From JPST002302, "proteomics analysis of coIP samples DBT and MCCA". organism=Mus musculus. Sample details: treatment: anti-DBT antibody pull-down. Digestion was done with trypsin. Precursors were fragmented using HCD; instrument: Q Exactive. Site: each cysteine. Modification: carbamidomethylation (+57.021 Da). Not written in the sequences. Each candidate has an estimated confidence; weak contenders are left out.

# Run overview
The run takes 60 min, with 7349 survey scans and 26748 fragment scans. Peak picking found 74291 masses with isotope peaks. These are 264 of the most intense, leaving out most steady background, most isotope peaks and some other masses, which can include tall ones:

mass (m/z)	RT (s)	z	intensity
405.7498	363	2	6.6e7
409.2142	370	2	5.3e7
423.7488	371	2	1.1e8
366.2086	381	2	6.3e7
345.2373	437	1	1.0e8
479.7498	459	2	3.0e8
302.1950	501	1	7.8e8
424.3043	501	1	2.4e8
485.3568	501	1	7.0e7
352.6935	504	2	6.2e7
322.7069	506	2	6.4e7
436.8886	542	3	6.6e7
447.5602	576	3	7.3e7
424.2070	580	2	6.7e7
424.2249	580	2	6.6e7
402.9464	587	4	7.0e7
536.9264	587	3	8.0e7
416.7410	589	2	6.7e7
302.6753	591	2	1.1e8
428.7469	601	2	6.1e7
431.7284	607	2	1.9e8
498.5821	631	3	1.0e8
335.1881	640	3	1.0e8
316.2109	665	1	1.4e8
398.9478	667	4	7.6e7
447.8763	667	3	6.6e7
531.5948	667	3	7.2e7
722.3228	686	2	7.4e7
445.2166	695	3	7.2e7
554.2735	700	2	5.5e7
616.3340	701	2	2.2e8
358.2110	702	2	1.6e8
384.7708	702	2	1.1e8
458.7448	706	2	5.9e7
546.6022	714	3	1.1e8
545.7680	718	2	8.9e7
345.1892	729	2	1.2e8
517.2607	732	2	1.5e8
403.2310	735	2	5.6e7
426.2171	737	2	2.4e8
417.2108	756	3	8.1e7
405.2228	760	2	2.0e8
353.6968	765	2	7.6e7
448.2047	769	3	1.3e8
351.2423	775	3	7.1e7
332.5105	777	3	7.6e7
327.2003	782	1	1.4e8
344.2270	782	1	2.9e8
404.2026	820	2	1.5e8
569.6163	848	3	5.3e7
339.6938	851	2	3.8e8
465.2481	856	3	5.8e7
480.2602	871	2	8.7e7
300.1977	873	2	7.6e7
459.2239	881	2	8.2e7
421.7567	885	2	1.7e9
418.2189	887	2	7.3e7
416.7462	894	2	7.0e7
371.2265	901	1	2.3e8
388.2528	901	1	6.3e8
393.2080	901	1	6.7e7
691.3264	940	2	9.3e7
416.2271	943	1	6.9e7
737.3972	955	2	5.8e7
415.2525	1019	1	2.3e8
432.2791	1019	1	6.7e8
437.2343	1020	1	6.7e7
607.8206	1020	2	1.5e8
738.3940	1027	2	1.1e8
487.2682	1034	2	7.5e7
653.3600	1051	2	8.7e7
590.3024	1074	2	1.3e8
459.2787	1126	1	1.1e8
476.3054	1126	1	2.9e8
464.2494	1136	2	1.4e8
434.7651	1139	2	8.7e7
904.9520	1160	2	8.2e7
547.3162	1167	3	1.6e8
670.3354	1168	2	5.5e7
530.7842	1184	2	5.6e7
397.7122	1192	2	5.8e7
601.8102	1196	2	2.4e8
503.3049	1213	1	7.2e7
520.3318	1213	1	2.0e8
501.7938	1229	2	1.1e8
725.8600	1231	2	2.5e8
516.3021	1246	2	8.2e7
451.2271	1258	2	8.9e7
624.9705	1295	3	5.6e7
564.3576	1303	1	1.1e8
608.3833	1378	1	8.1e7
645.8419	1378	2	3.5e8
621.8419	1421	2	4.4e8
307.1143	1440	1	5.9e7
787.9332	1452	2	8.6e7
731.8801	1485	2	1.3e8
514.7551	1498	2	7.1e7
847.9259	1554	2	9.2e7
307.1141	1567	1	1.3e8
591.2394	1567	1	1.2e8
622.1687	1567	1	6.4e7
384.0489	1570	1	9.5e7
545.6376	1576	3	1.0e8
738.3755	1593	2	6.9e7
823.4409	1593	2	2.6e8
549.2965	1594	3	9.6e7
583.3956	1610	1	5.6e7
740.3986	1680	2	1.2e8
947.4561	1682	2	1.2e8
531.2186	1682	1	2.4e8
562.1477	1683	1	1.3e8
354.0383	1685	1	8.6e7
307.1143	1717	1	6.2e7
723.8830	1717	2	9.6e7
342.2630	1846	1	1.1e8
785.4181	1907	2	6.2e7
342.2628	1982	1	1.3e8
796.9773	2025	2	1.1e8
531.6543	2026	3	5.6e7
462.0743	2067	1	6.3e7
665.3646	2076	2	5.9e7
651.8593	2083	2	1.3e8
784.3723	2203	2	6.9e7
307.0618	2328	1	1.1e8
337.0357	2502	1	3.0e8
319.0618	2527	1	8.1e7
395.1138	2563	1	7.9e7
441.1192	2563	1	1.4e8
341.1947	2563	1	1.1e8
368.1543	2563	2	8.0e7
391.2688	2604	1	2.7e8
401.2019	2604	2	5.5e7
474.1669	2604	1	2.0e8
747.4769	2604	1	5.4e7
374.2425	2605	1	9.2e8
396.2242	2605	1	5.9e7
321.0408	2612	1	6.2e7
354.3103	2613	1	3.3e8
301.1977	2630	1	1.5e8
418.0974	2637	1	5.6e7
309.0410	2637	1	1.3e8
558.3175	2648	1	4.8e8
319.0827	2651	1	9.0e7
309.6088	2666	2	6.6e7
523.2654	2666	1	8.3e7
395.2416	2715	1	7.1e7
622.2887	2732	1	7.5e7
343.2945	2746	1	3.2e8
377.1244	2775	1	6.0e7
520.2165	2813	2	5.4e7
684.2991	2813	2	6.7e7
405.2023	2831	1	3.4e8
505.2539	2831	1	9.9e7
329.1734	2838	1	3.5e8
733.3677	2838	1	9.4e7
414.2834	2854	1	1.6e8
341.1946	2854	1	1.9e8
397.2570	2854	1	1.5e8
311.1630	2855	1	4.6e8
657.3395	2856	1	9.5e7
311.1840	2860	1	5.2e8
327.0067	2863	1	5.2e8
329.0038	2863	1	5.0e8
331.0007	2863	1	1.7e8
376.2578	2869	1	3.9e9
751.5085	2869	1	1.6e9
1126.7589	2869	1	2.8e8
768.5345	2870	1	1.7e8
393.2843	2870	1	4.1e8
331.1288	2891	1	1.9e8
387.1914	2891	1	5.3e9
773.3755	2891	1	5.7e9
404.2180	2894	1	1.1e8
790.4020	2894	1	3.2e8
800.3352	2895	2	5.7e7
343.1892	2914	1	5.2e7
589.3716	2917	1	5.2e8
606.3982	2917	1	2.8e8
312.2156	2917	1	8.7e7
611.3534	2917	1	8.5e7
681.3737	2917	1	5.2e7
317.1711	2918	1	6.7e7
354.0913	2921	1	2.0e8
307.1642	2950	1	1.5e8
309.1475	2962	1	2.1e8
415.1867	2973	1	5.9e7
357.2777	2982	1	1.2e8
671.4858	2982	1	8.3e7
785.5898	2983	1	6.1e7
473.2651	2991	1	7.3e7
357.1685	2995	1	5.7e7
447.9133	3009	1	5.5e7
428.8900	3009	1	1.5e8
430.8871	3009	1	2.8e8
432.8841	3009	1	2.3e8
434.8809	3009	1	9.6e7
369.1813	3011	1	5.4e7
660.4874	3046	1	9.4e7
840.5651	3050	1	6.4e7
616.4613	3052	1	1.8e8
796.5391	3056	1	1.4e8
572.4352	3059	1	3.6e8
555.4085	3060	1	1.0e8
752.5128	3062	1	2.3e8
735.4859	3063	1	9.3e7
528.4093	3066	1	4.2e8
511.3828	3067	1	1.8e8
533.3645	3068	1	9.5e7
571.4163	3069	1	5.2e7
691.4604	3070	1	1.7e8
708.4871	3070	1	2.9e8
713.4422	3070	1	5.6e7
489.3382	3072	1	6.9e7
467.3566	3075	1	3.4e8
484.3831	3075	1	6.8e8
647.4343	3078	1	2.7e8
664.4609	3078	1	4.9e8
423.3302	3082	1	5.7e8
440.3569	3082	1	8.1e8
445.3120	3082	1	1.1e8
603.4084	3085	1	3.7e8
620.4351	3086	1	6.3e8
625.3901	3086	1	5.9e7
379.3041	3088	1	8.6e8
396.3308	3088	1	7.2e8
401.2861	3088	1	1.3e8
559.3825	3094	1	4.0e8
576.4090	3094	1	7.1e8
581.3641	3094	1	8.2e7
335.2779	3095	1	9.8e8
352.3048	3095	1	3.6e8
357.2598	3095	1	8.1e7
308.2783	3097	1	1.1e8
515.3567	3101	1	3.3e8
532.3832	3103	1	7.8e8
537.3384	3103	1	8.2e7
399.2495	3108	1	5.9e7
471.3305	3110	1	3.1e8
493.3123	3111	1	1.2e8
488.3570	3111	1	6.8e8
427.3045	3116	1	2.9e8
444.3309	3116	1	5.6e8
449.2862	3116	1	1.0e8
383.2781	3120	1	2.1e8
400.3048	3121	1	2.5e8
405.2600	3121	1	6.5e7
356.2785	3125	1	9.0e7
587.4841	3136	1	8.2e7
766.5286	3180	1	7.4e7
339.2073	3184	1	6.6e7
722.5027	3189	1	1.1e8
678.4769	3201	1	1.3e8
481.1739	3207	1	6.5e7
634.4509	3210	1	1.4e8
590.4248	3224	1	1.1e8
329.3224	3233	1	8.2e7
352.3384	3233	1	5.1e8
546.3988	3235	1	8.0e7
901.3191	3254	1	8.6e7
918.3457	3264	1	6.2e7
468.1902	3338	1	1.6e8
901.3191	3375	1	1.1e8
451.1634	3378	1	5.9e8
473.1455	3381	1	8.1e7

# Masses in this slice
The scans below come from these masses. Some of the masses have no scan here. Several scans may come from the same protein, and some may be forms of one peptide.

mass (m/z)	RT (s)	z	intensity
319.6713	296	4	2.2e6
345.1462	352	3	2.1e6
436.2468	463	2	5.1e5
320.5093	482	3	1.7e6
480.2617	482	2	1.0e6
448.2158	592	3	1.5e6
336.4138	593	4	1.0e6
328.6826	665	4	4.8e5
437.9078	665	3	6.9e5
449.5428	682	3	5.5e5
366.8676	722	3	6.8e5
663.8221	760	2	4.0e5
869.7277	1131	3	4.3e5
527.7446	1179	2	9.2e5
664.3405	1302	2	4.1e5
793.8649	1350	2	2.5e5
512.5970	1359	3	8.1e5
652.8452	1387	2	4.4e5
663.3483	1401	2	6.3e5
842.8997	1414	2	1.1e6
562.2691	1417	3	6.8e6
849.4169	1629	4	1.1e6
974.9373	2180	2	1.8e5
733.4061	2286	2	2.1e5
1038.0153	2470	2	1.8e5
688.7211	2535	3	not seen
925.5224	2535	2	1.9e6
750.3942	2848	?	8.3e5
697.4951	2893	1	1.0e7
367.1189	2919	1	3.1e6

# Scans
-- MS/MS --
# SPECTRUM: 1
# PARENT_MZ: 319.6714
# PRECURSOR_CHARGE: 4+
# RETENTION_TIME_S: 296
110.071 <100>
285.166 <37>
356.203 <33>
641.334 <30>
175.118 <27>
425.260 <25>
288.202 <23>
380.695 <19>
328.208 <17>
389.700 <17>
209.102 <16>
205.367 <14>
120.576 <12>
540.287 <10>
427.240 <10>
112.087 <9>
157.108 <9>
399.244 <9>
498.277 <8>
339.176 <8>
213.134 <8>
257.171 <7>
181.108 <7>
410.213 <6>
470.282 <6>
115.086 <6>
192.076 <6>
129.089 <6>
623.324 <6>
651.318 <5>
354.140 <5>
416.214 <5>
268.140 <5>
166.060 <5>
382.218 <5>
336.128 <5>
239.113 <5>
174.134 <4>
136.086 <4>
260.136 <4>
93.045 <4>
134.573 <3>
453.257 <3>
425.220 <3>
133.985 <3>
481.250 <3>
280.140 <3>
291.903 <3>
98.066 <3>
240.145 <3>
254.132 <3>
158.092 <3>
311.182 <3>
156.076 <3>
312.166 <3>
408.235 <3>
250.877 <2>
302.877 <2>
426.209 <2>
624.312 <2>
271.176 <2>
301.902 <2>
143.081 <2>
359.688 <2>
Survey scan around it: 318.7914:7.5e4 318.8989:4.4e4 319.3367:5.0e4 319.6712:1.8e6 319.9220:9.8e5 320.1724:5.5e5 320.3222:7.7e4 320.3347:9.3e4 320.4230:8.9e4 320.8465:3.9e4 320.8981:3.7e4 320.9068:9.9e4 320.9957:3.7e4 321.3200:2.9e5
Suggested sequence: RQAAAHTDHLR (99%)
Fragment ions: imm(H) (110.071); imm(R-NH3) (112.087); internal-AA-CO (115.086); b2-NH3++ (134.573); internal-AA (143.081); y1-H2O+ (157.108); y1-NH3+ (158.092); y1+ (175.118); internal-AH-CO (181.108); internal-AH (209.102); y3++ (213.134); internal-HT (239.113); a2+ (257.171); y6+++ (260.136); b2-NH3+ (268.140); y2-NH3+ (271.176); internal-AAH (280.140); b2+ (285.166); y2+ (288.202); y5-H2O++ (312.166); a3+ (328.208); internal-HTD-H2O (336.128); b3-NH3+ (339.176); internal-HTD (354.140); b3+ (356.203); b7-H2O++ (359.688); y6-H2O++ (380.695); y6++ (389.700); a4+ (399.244); y3-NH3+ (408.235); b4-NH3+ (410.213); y7-H2O++ (416.214); y7++ (425.220); y3+ (425.260); b8++ (426.209); b4+ (427.240); a5+ (470.282); b5-NH3+ (481.250); b5+ (498.277); y4+ (540.287); y5-H2O+ (623.324); y5-NH3+ (624.312); y5+ (641.334)

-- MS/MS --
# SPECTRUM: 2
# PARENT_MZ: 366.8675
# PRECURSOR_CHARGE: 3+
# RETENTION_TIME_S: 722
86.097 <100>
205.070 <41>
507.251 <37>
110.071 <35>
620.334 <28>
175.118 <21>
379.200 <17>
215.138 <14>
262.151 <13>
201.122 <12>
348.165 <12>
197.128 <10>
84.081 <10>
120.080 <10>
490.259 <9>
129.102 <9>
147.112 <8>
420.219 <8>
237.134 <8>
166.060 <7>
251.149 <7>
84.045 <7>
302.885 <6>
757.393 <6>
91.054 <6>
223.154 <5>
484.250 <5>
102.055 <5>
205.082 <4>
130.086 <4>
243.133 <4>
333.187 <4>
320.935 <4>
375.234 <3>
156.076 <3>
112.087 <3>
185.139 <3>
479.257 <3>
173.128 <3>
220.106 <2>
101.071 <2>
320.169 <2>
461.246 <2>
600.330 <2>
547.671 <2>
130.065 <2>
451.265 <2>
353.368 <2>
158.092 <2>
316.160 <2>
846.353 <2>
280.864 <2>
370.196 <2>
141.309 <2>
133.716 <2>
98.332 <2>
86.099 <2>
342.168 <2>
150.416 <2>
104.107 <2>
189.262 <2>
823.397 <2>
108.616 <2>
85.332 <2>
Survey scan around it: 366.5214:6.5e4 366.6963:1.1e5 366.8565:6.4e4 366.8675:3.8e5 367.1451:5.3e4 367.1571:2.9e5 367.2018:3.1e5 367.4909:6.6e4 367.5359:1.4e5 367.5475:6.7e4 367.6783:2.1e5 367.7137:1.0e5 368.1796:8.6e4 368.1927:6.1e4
Suggested sequence: LEVHLSSGTR (99%)
Fragment ions: imm(E-H2O) (84.045); imm(L/I) (86.097); imm(E) (102.055); imm(H) (110.071); imm(R-NH3) (112.087); y1-NH3+ (158.092); internal-LS-CO (173.128); y1+ (175.118); internal-LS (201.122); a2+ (215.138); internal-HL-CO (223.154); internal-VH (237.134); b2+ (243.133); internal-HL (251.149); y3-NH3+ (316.160); y3+ (333.187); y7-H2O++ (370.196); y7++ (379.200); y4+ (420.219); a4+ (451.265); b4-H2O+ (461.246); b4+ (479.257); y9-H2O++ (484.250); y5+ (507.251); y6+ (620.334); y7+ (757.393)

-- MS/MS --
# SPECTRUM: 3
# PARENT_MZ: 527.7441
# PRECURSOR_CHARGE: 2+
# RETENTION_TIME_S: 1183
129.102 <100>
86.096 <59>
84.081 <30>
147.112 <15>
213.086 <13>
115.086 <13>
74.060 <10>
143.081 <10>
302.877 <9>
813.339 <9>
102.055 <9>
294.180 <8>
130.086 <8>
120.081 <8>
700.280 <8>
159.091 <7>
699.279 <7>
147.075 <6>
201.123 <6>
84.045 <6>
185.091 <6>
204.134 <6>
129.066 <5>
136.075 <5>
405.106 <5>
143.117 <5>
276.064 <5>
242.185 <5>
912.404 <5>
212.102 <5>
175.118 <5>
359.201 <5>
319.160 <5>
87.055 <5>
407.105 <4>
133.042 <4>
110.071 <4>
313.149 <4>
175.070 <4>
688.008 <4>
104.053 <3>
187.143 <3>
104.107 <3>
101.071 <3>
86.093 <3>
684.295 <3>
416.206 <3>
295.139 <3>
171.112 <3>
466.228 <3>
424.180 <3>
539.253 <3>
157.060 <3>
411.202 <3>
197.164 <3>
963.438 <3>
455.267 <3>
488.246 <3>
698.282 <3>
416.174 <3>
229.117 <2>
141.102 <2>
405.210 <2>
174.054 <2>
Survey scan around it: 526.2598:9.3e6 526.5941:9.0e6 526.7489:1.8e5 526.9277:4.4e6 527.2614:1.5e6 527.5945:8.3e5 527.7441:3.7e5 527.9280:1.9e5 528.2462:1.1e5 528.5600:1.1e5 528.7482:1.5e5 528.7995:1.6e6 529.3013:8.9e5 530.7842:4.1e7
Suggested sequence: AAVEW[Dioxidation]FDGK (90%)
Fragment ions: imm(E-H2O) (84.045); imm(K-NH3) (84.081); imm(E) (102.055); a2+ (115.086); imm(F) (120.081); y1-H2O+ (129.102); y1-NH3+ (130.086); b2+ (143.081); y1+ (147.112); imm(W) (159.091); y2+ (204.134); y3+ (319.160); y4+ (466.228); y5+ (684.295); y6+ (813.339); y7+ (912.404)

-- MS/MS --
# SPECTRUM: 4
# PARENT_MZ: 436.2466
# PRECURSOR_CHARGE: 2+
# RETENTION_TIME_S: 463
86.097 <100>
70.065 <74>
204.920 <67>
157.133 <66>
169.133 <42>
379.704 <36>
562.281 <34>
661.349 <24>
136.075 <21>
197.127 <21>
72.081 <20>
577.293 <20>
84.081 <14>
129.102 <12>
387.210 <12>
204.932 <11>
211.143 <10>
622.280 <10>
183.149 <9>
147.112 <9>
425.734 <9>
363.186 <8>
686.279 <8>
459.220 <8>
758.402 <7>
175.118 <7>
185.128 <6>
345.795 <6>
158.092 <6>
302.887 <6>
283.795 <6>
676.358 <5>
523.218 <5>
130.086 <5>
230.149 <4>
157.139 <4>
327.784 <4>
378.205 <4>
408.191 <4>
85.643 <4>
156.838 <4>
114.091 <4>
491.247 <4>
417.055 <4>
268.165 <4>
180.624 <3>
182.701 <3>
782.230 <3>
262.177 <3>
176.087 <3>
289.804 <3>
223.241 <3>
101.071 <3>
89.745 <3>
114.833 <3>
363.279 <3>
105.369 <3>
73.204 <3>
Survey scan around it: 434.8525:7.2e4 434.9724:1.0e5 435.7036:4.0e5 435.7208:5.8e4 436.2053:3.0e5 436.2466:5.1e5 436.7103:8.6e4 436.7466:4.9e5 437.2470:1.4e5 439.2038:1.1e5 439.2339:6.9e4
Suggested sequence: LPVAQSQ[Deamidated]K (95%)
Fragment ions: imm(P) (70.065); imm(V) (72.081); imm(K-NH3) (84.081); imm(L/I) (86.097); imm(Q) (101.071); y1-H2O+ (129.102); y1-NH3+ (130.086); y1+ (147.112); internal-PV-CO (169.133); a2+ (183.149); internal-PV (197.127); b2+ (211.143); internal-PVA (268.165); y3+ (363.186); y7++ (379.704); y4+ (491.247); y5+ (562.281); y6+ (661.349); y7+ (758.402)

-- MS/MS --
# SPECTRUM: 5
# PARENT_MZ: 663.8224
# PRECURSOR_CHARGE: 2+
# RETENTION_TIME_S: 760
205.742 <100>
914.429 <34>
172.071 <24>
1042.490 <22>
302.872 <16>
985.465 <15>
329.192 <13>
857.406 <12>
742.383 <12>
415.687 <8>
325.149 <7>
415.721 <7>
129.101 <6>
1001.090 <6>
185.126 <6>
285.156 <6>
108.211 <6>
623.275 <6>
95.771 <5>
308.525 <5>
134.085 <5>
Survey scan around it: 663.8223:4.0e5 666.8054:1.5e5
Suggested sequence: GGGLGQGVQ[Deamidated]GDAGPR (80%)
Fragment ions: b3+ (172.071); b4+ (285.156); y3+ (329.192); y9+ (857.406); y10+ (985.465); y11+ (1042.490)

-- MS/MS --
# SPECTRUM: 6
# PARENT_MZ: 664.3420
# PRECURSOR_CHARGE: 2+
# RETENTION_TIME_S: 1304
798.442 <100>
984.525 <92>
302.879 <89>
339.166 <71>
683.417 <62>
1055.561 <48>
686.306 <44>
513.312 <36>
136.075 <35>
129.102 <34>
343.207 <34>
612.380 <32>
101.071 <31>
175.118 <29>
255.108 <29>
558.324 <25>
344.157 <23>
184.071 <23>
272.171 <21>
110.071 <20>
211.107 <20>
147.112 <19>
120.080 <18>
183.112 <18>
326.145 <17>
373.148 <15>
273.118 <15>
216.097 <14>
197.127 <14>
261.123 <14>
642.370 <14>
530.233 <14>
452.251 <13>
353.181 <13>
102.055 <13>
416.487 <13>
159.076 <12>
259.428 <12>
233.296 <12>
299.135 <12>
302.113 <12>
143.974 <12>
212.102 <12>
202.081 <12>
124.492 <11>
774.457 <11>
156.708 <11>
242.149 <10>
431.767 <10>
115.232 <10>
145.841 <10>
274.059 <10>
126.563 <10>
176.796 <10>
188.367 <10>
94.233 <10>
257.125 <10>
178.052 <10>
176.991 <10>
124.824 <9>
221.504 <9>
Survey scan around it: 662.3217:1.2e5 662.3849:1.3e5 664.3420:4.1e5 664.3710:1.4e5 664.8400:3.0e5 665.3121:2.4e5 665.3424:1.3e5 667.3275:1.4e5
Suggested sequence: GGSAAWDAVAVAPR (99%)
Fragment ions: internal-SA (159.076); y1+ (175.118); b3-H2O+ (184.071); b3+ (202.081); internal-GSA (216.097); internal-AVA (242.149); b4-H2O+ (255.108); y2+ (272.171); b4+ (273.118); internal-WD (302.113); b5-H2O+ (326.145); y3+ (343.207); b5+ (344.157); internal-AWD (373.148); y5+ (513.312); b6+ (530.233); y6+ (612.380); y7+ (683.417); y8+ (798.442); y9+ (984.525); y10+ (1055.561)

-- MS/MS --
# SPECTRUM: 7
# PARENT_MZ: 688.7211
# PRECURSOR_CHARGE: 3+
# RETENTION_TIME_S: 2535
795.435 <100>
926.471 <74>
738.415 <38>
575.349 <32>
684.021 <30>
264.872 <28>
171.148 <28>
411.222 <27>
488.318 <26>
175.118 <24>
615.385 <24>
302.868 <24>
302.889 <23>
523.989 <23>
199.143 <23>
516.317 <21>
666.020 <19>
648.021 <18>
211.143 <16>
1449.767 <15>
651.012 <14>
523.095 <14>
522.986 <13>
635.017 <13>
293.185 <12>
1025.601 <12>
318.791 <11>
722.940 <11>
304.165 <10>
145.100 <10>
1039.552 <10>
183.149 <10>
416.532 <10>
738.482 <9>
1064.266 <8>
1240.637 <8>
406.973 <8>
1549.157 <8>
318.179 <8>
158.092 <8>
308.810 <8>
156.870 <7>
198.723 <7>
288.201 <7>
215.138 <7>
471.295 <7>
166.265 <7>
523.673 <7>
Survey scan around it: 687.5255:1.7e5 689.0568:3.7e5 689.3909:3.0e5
Suggested sequence: VVLGFVPLAEIMGYSTVLR (99%)
Fragment ions: y1-NH3+ (158.092); a2+ (171.148); y1+ (175.118); internal-PL-CO (183.149); b2+ (199.143); internal-PL (211.143); y2+ (288.201); internal-GFV (304.165); internal-LGF (318.179); internal-PLAE (411.222); y4-NH3+ (471.295); y4+ (488.318); b5+ (516.317); y5+ (575.349); b6+ (615.385); y6+ (738.415); y7+ (795.435); y8+ (926.471); b10+ (1025.601); y9+ (1039.552); y13+ (1449.767)

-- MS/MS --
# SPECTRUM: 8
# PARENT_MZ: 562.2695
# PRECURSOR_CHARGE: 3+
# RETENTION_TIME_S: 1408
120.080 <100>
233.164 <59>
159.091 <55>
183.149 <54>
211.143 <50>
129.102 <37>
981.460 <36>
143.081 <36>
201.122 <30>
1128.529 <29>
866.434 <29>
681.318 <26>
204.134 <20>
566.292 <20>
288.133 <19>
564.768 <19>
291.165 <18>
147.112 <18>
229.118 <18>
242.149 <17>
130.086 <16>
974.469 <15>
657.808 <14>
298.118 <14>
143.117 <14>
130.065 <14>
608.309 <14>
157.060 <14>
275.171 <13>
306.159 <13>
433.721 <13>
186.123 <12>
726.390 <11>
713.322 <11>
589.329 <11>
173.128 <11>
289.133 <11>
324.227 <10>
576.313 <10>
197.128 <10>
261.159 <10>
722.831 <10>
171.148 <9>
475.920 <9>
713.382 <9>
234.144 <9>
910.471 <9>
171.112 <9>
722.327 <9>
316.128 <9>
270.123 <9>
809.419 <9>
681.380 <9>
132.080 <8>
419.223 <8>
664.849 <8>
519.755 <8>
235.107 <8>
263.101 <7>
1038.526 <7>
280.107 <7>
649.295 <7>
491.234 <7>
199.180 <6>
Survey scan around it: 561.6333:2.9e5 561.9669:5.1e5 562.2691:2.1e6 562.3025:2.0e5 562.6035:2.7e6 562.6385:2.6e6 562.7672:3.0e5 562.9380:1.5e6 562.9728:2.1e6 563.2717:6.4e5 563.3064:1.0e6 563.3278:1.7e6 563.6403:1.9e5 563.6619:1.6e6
Suggested sequence: AAVEWFDGKDFQGSK (99%)
Fragment ions: imm(F) (120.080); y1-H2O+ (129.102); y1-NH3+ (130.086); b2+ (143.081); internal-AV-CO (143.117); y1+ (147.112); imm(W) (159.091); internal-AV (171.112); internal-GK (186.123); internal-VE-CO (201.122); internal-VE (229.118); y2+ (234.144); internal-FD-CO (235.107); b3+ (242.149); internal-FD (263.101); internal-EW-CO (288.133); y3+ (291.165); internal-EW-H2O (298.118); internal-EW (316.128); y4+ (419.223); y8++ (433.721); y9++ (491.234); y10++ (564.768); y5+ (566.292); y11-NH3++ (649.295); y11++ (657.808); y6+ (681.318); y12-H2O++ (713.322); y12++ (722.327); y12++ isotope (722.831); y7+ (809.419); y8+ (866.434); y9+ (981.460); y10+ (1128.529)

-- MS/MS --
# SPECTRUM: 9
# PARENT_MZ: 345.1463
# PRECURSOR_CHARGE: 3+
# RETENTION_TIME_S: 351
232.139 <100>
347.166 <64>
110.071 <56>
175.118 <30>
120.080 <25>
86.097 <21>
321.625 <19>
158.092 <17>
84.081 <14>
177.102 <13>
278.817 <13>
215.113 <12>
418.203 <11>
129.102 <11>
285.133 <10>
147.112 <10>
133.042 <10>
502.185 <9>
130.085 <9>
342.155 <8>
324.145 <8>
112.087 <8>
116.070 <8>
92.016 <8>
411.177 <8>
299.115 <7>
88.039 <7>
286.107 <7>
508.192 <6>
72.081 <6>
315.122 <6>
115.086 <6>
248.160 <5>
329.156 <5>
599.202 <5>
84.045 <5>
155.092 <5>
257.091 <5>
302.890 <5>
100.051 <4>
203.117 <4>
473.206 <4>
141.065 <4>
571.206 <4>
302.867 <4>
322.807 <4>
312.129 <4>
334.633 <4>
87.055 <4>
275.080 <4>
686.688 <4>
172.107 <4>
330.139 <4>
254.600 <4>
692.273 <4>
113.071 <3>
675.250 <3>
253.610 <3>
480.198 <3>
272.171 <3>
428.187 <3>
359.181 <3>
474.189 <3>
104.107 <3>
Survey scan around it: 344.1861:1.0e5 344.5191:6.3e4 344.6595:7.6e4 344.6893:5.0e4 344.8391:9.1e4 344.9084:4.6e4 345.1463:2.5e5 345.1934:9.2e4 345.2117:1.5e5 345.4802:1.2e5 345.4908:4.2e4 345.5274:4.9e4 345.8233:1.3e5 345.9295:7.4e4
Suggested sequence: none found

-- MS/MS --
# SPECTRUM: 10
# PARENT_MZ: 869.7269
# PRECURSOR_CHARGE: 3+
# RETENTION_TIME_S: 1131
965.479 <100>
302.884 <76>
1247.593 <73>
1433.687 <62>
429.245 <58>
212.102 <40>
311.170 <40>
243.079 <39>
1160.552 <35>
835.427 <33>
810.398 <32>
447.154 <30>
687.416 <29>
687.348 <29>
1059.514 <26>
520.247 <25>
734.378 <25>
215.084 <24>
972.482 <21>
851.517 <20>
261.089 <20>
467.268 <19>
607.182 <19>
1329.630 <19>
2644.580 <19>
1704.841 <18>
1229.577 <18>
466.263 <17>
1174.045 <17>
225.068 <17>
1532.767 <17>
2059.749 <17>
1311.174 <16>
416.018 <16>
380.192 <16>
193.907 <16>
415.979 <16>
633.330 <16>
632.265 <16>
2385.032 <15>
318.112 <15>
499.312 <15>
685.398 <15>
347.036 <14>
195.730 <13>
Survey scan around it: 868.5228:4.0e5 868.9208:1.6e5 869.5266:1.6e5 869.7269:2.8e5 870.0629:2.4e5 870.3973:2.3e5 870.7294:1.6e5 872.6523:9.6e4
Suggested sequence: [Delta:H(2)C(2)]-M[Oxidation]SGECAPNVSVSVSTSHTTISGGGSR (90%)
Fragment ions: internal-PN (212.102); b2-H2O+ (243.079); b2+ (261.089); internal-PNV (311.170); b3+ (318.112); b4+ (447.154); y6+ (520.247); b5+ (607.182); y7+ (633.330); y8+ (734.378); y17++ (810.398); y9+ (835.427); y20++ (965.479); y10+ (972.482); y11+ (1059.514); y12+ (1160.552); y24++ (1174.045); y13-H2O+ (1229.577); y13+ (1247.593); y14-NH3+ (1329.630); y15+ (1433.687); y16+ (1532.767)

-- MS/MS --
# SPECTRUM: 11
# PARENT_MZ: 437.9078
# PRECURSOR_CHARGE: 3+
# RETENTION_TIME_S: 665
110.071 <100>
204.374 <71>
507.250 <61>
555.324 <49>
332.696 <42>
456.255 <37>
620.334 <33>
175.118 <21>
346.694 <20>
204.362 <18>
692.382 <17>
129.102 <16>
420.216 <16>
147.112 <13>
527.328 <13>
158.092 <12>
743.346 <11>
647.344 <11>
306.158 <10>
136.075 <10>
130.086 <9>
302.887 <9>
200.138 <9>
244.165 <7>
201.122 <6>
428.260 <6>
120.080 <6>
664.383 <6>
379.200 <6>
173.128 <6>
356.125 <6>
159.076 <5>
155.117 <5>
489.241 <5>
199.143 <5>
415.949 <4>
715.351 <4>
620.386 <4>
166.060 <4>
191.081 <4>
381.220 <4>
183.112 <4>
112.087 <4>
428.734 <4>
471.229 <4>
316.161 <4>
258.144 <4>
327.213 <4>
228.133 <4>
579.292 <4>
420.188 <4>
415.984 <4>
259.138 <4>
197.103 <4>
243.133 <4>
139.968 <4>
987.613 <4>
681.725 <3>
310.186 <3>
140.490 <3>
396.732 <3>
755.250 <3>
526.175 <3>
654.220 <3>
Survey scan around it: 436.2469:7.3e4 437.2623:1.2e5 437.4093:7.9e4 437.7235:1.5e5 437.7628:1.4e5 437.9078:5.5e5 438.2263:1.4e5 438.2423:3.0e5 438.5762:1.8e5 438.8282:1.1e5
Compared with scan 2, this peptide measures about 213.12 Da heavier. Shared peaks include scan 2's y1+, y4+, y5+, y6+ and y7++. Shifted by that mass: that scan's b2+ to 456.255 (b4+ here), b4+ to 692.382 (b6+ here).
Suggested sequence: GRLEVHLSSGTR (99%)
Fragment ions: imm(H) (110.071); imm(R-NH3) (112.087); y1-NH3+ (158.092); internal-GT (159.076); internal-LS-CO (173.128); y1+ (175.118); internal-LS-H2O (183.112); b2-NH3+ (197.103); internal-LS (201.122); internal-LE (243.133); y2-NH3+ (259.138); b3-NH3+ (310.186); y3-NH3+ (316.161); b3+ (327.213); b6++ (346.694); y7++ (379.200); y4+ (420.216); a4+ (428.260); y8++ (428.734); b4+ (456.255); y5-H2O+ (489.241); y5+ (507.250); a5+ (527.328); b5+ (555.324); y6+ (620.334); a6+ (664.383); b6+ (692.382)

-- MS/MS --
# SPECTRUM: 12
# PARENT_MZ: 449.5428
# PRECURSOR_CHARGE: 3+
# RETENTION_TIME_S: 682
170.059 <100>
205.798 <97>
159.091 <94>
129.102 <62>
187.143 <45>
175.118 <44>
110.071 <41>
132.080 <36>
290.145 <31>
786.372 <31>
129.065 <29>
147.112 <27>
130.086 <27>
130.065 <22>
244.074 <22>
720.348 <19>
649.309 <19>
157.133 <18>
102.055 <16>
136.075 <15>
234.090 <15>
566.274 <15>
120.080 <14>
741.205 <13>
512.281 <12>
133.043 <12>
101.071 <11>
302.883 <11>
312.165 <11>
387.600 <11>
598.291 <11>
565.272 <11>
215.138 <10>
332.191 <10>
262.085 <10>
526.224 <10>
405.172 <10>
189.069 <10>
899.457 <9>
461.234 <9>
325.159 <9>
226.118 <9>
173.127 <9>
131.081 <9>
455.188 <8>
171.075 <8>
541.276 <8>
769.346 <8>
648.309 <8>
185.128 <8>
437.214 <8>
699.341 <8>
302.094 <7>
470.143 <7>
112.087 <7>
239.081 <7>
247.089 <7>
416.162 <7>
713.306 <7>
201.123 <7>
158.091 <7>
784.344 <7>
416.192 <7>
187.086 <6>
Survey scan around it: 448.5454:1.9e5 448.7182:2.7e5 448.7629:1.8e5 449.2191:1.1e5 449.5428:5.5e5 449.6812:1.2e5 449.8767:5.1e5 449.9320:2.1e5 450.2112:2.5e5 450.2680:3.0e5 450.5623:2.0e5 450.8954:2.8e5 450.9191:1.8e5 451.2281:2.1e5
Suggested sequence: WCTISTHEANK (99%)
Fragment ions: imm(E) (102.055); imm(H) (110.071); y1-H2O+ (129.102); y1-NH3+ (130.086); y2++ (131.081); imm(C(cam)) (133.043); y1+ (147.112); imm(W) (159.091); y3+ (332.191); internal-STHE (455.188); y4+ (461.234); y5+ (598.291); y6+ (699.341); y7-NH3+ (769.346); y7+ (786.372); y8+ (899.457)

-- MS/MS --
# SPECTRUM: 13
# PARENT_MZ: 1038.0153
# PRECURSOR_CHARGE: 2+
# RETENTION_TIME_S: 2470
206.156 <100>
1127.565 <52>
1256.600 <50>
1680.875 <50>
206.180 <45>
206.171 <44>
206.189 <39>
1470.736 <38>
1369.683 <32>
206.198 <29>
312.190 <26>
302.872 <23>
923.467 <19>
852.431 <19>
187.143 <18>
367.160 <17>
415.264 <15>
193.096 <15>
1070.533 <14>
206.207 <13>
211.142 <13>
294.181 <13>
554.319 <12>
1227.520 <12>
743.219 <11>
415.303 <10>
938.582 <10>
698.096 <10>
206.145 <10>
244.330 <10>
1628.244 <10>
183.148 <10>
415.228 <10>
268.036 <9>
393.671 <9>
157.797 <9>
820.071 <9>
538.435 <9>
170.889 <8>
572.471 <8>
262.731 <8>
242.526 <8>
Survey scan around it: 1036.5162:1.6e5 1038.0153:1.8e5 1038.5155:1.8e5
Suggested sequence: SSGYPLTIEGFAYLWSGAR (90%)
Fragment ions: internal-PLT-H2O (294.181); internal-PLT (312.190); internal-PLTIE (554.319); y7+ (852.431); y8+ (923.467); y9+ (1070.533); y10+ (1127.565); y11+ (1256.600); y12+ (1369.683); y13+ (1470.736); y15+ (1680.875)

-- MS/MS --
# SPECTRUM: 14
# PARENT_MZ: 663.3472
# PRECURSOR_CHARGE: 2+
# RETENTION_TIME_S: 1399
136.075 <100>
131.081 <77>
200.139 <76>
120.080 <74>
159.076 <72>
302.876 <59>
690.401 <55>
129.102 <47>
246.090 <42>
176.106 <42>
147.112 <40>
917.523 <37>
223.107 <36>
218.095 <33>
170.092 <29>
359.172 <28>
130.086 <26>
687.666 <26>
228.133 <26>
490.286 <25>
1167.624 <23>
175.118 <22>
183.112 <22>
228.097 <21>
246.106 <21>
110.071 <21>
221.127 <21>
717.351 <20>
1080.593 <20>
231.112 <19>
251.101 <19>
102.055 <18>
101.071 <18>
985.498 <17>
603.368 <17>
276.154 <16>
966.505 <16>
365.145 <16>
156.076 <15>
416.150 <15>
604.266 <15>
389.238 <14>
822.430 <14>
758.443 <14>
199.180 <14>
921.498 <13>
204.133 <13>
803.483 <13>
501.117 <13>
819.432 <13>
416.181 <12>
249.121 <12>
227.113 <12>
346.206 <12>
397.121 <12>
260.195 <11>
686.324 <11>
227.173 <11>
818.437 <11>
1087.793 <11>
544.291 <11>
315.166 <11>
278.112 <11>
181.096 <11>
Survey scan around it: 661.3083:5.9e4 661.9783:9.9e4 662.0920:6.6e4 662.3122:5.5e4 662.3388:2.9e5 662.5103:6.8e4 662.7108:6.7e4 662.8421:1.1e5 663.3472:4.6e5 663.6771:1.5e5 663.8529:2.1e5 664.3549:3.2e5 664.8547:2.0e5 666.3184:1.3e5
Suggested sequence: SASYNLSLTLQ[Deamidated]K (99%)
Fragment ions: y1-H2O+ (129.102); y1-NH3+ (130.086); a2+ (131.081); imm(Y) (136.075); y1+ (147.112); b2+ (159.076); b3-H2O+ (228.097); b3+ (246.106); y2+ (276.154); internal-NLS (315.166); internal-SYN (365.145); y3+ (389.238); y4+ (490.286); y5+ (603.368); y6+ (690.401); y7+ (803.483); y8+ (917.523); y9+ (1080.593); y10+ (1167.624)

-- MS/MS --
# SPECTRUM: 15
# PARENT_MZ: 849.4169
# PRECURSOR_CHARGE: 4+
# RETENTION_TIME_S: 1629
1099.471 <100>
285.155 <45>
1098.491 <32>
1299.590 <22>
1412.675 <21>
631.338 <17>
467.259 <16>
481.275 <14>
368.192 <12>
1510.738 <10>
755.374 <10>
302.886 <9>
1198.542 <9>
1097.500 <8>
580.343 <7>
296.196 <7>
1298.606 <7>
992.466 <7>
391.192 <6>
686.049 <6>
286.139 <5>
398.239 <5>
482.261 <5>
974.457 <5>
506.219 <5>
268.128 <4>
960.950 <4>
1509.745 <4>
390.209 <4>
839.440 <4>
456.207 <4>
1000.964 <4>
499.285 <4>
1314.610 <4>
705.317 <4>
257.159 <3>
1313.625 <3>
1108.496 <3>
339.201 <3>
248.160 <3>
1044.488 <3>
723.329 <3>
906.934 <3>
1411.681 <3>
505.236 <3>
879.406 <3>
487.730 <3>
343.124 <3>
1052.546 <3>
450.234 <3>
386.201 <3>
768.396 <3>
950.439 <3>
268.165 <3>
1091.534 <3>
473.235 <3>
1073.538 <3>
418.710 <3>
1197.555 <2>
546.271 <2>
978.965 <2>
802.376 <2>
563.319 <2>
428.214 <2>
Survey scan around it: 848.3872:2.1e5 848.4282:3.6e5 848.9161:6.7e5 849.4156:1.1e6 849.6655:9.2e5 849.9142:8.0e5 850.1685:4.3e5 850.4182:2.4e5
Suggested sequence: QSSGLYSLSSVVSVTSSSQ[Deamidated]PVTCNVAHPATNTK (85%)
Fragment ions: y2+ (248.160); internal-NVA (285.155); b4-NH3+ (343.124); b5-NH3+ (456.207); b5+ (473.235); y6+ (631.338); b7-H2O+ (705.317); b7+ (723.329); y14++ (755.374); y7+ (768.396); y8+ (839.440); y17++ (906.934); y18++ (950.439); b10-H2O+ (992.466); y19++ (1000.964); y10+ (1052.546); b11-H2O+ (1091.534); y12+ (1313.625); y13+ (1412.675); y14+ (1509.745)

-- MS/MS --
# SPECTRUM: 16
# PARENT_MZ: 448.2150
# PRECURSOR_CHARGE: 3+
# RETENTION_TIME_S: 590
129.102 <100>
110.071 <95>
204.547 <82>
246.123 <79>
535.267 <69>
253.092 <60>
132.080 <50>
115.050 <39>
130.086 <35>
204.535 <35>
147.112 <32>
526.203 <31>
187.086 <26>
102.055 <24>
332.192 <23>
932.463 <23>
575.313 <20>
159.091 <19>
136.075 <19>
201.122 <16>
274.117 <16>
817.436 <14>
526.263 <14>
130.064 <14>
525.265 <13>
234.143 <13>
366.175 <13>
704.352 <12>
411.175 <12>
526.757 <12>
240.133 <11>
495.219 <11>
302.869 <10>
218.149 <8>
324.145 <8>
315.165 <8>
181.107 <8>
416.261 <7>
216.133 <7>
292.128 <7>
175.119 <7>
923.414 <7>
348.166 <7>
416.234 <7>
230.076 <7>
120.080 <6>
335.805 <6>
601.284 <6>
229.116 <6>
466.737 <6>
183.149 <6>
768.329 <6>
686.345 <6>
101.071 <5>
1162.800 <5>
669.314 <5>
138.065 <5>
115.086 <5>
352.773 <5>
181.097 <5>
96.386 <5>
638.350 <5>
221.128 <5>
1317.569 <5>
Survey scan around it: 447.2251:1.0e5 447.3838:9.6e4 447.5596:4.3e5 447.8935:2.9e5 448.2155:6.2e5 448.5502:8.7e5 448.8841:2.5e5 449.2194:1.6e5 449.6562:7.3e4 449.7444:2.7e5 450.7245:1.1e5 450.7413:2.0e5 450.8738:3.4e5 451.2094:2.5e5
Suggested sequence: SWHDIEKDNAK (99%)
Fragment ions: imm(E) (102.055); imm(H) (110.071); y1-H2O+ (129.102); y1-NH3+ (130.086); y1+ (147.112); imm(W) (159.091); y2-NH3+ (201.122); y2+ (218.149); internal-DI (229.116); internal-DN (230.076); a2+ (246.123); internal-HD (253.092); b2+ (274.117); y3-NH3+ (315.165); internal-WH (324.145); y3+ (332.192); internal-HDI (366.175); b3+ (411.175); y8++ (466.737); internal-HDIE (495.219); b4+ (526.203); y9-H2O++ (526.263); y9-NH3++ (526.757); y9++ (535.267); y5+ (575.313); y6-H2O+ (686.345); y6+ (704.352); b6+ (768.329); y7+ (817.436); y8+ (932.463)

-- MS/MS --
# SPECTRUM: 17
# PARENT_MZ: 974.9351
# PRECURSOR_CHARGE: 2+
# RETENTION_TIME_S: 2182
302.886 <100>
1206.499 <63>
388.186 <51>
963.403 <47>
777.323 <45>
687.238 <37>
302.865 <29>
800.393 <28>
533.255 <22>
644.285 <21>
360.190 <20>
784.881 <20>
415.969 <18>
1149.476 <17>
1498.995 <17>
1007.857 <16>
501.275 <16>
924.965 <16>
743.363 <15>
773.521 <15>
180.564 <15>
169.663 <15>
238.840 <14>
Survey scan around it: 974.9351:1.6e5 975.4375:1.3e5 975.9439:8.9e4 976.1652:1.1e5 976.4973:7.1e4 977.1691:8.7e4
Suggested sequence: [Gln->pyro-Glu]-QYLLNQGWWDEEQEK (99%)
Fragment ions: a3+ (360.190); b3+ (388.186); b4+ (501.275); y4+ (533.255); y5-H2O+ (644.285); b6+ (743.363); y6+ (777.323); b7+ (800.393); y7+ (963.403); y8+ (1149.476); y9+ (1206.499)

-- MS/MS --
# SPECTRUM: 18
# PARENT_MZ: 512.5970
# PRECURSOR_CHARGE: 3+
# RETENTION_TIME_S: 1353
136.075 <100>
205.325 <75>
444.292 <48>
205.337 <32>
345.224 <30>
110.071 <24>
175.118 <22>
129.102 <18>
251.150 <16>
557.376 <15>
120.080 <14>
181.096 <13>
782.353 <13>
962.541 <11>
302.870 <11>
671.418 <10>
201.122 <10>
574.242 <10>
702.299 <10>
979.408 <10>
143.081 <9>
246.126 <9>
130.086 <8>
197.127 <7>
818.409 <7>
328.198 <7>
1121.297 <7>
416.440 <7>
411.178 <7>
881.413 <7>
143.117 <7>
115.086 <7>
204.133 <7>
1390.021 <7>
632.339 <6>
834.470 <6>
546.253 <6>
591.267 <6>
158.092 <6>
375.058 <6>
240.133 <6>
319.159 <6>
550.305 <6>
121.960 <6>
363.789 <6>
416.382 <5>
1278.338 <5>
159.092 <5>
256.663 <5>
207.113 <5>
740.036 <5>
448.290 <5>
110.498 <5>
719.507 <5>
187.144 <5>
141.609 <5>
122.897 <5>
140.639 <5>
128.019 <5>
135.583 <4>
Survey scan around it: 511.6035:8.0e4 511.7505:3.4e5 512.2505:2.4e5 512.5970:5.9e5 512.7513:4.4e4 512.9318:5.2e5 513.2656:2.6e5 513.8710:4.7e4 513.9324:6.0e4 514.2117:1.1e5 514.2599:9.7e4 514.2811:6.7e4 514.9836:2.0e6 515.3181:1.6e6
Suggested sequence: YCLHQYNIVGLR (99%)
Fragment ions: imm(H) (110.071); imm(Y) (136.075); y1-NH3+ (158.092); y1+ (175.118); internal-LH (251.150); y3-NH3+ (328.198); y3+ (345.224); internal-CLH (411.178); y4+ (444.292); y9++ (550.305); y5+ (557.376); b4+ (574.242); y6+ (671.418); b5+ (702.299); y8+ (962.541); b7+ (979.408)

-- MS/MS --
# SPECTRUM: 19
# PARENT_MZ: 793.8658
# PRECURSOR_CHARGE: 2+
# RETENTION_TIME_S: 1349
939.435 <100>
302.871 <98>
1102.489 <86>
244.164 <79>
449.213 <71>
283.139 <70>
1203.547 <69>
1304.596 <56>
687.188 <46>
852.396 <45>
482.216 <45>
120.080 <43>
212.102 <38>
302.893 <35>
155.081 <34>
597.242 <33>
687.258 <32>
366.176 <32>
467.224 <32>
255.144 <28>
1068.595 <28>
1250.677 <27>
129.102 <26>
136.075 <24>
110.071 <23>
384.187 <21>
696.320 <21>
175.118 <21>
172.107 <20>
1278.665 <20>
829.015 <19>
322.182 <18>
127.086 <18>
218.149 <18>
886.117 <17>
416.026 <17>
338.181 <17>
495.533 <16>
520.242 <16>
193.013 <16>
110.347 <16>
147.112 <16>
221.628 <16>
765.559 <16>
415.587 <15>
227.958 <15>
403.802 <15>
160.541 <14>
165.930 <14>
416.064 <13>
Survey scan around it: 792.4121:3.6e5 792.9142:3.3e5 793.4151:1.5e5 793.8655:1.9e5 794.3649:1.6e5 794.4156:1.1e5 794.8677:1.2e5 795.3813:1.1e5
Suggested sequence: [Delta:H(2)C(2)]-AGQTTYSGVVDCFR (85%)
Fragment ions: imm(F) (120.080); a2+ (127.086); imm(Y) (136.075); b2+ (155.081); y1+ (175.118); a3+ (255.144); b3+ (283.139); y2+ (322.182); b4-H2O+ (366.176); b4+ (384.187); b5-H2O+ (467.224); y3+ (482.216); y4+ (597.242); y5+ (696.320); y7+ (852.396); y8+ (939.435); y9+ (1102.489); y10+ (1203.547); y11+ (1304.596)

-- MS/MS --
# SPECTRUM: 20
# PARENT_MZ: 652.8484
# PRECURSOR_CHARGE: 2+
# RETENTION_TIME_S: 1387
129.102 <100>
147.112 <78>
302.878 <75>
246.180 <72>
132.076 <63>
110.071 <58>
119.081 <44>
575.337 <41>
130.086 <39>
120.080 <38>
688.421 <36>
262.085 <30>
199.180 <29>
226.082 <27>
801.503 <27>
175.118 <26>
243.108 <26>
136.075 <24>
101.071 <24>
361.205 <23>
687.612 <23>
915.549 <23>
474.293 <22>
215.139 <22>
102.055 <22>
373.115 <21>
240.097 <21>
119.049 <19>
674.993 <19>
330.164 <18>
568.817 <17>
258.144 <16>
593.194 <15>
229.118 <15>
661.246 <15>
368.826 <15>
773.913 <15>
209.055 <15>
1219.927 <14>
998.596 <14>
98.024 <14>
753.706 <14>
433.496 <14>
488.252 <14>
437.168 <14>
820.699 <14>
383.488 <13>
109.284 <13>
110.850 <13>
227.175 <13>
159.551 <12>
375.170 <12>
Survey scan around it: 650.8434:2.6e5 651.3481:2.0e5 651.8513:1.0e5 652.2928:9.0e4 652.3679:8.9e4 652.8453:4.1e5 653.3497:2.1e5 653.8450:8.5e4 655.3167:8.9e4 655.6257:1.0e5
Suggested sequence: NQM[Oxidation]NLLTLDVK (99%)
Fragment ions: imm(Q) (101.071); y1-H2O+ (129.102); y1-NH3+ (130.086); y1+ (147.112); b2-NH3+ (226.082); b2+ (243.108); y2+ (246.180); internal-TLD (330.164); y3+ (361.205); b3-NH3+ (373.115); internal-M[Oxidation]NL (375.170); y4+ (474.293); internal-M[Oxidation]NLL (488.252); y5+ (575.337); y6+ (688.421); y7+ (801.503); y8+ (915.549)

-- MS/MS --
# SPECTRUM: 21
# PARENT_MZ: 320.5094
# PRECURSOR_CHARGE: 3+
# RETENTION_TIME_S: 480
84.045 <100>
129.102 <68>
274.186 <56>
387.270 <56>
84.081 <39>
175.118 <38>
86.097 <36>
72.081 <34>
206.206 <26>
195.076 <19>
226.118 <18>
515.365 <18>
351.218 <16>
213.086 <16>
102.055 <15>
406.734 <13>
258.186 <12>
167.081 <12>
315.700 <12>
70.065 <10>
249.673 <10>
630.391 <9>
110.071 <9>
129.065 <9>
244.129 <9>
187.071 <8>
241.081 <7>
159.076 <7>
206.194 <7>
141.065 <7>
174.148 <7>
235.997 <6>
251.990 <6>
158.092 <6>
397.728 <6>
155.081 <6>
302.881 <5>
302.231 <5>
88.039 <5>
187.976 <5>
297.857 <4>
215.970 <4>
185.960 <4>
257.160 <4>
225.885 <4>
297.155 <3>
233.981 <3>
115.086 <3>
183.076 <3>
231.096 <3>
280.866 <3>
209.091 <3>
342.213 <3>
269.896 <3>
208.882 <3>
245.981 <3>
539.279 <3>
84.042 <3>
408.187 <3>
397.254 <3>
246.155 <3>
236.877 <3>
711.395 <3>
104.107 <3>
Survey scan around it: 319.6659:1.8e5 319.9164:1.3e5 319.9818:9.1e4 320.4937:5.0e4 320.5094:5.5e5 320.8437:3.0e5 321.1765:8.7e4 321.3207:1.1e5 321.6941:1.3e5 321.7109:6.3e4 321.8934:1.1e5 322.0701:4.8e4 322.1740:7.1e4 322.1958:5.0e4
Suggested sequence: EEADKLVR (99%)
Fragment ions: imm(V) (72.081); imm(E-H2O) (84.045); imm(K-NH3) (84.081); imm(L/I) (86.097); imm(D) (88.039); a1+ (102.055); y1-NH3+ (158.092); internal-AD-CO (159.076); y1+ (175.118); internal-AD (187.071); a2+ (231.096); b2-H2O+ (241.081); internal-DK (244.129); y4-NH3++ (249.673); y2-NH3+ (257.160); y4++ (258.186); y2+ (274.186); y5++ (315.700); y6-H2O++ (342.213); y6++ (351.218); y3+ (387.270); y7-H2O++ (406.734); y4+ (515.365); y5+ (630.391)

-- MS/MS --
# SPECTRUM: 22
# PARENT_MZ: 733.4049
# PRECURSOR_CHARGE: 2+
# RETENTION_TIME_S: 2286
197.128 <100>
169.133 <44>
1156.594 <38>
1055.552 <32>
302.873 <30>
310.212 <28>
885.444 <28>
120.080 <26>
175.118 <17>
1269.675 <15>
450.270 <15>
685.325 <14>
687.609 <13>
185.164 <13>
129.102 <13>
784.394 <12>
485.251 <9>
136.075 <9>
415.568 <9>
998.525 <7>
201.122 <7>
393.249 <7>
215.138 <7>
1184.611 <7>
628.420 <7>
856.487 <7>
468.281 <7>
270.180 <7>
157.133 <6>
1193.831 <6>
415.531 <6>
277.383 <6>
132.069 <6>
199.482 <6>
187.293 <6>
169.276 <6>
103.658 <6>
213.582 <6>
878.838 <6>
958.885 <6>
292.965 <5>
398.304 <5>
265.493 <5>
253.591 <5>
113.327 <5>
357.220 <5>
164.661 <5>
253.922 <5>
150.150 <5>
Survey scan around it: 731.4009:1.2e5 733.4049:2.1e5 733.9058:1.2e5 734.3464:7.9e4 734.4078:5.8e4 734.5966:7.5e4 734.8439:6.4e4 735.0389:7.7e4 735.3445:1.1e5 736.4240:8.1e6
Suggested sequence: [Delta:H(2)C(2)]-VALTGLTVAEYFR (85%)
Fragment ions: imm(F) (120.080); imm(Y) (136.075); a2+ (169.133); y1+ (175.118); b2+ (197.128); internal-TV (201.122); internal-LT (215.138); b3+ (310.212); b4-H2O+ (393.249); b5-H2O+ (450.270); b5+ (468.281); y3+ (485.251); y5+ (685.325); y6+ (784.394); y7+ (885.444); y8+ (998.525); y9+ (1055.552); y10+ (1156.594); y11+ (1269.675)

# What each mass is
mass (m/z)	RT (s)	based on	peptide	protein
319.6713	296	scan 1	RQAAAHTDHLR	Immt
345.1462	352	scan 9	not assigned	-
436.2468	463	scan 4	LPVAQSQ[Deamidated]K	Immt
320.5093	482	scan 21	EEADKLVR	Hnrnpul1
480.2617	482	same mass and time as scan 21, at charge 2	EEADKLVR	Hnrnpul1
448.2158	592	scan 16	SWHDIEKDNAK	Sec23a
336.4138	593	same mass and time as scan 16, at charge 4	SWHDIEKDNAK	Sec23a
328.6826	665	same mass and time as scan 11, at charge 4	GRLEVHLSSGTR	Lama2
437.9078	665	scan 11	GRLEVHLSSGTR	Lama2
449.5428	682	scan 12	WCTISTHEANK	TF of Bos taurus, a contaminant
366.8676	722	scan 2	LEVHLSSGTR	Lama2
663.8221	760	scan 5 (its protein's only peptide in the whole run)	GGGLGQGVQ[Deamidated]GDAGPR (uncertain)	Yap1, if the peptide is right (rests on one peptide)
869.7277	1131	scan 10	[Delta:H(2)C(2)]-M[Oxidation]SGECAPNVSVSVSTSHTTISGGGSR	KRT1 of Homo sapiens (or a close relative), a contaminant
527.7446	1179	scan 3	AAVEW[Dioxidation]FDGK	Ewsr1
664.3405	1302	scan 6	GGSAAWDAVAVAPR	Perm1
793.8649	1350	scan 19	[Delta:H(2)C(2)]-AGQTTYSGVVDCFR	Slc25a12
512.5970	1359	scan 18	YCLHQYNIVGLR	Mccc1
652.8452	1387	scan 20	NQM[Oxidation]NLLTLDVK	Mfn1
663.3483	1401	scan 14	SASYNLSLTLQ[Deamidated]K	Ldb3
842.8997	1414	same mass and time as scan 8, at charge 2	AAVEWFDGKDFQGSK	Ewsr1
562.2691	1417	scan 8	AAVEWFDGKDFQGSK	Ewsr1
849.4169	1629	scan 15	QSSGLYSLSSVVSVTSSSQ[Deamidated]PVTCNVAHPATNTK	-
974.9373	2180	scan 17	[Gln->pyro-Glu]-QYLLNQGWWDEEQEK	Bckdha
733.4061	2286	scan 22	[Delta:H(2)C(2)]-VALTGLTVAEYFR	Atp5f1b
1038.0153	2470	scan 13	SSGYPLTIEGFAYLWSGAR	Hnrnpul1
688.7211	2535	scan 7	VVLGFVPLAEIMGYSTVLR	Gfm2
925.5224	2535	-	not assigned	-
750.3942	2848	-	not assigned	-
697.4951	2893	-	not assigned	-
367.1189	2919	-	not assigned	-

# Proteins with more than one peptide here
- Scans 1 and 4: 2 peptides of MICOS complex subunit Mic60 (Immt, Q8CAQ8). These scans cover residues 123-130 and 484-494 of its 757 residues.
- Scans 2 and 11: 2 peptides of Laminin subunit alpha-2 (Lama2, Q60675). These scans cover residues 2589-2600 of its 3118 residues.
- Scans 3 and 8: 2 peptides of RNA-binding protein EWS (Ewsr1, Q61545). These scans cover residues 424-438 of its 655 residues.
- Scans 13 and 21: 2 peptides of Heterogeneous nuclear ribonucleoprotein U-like protein 1 (Hnrnpul1, Q8VDM6). These scans cover residues 230-248 and 586-593 of its 859 residues.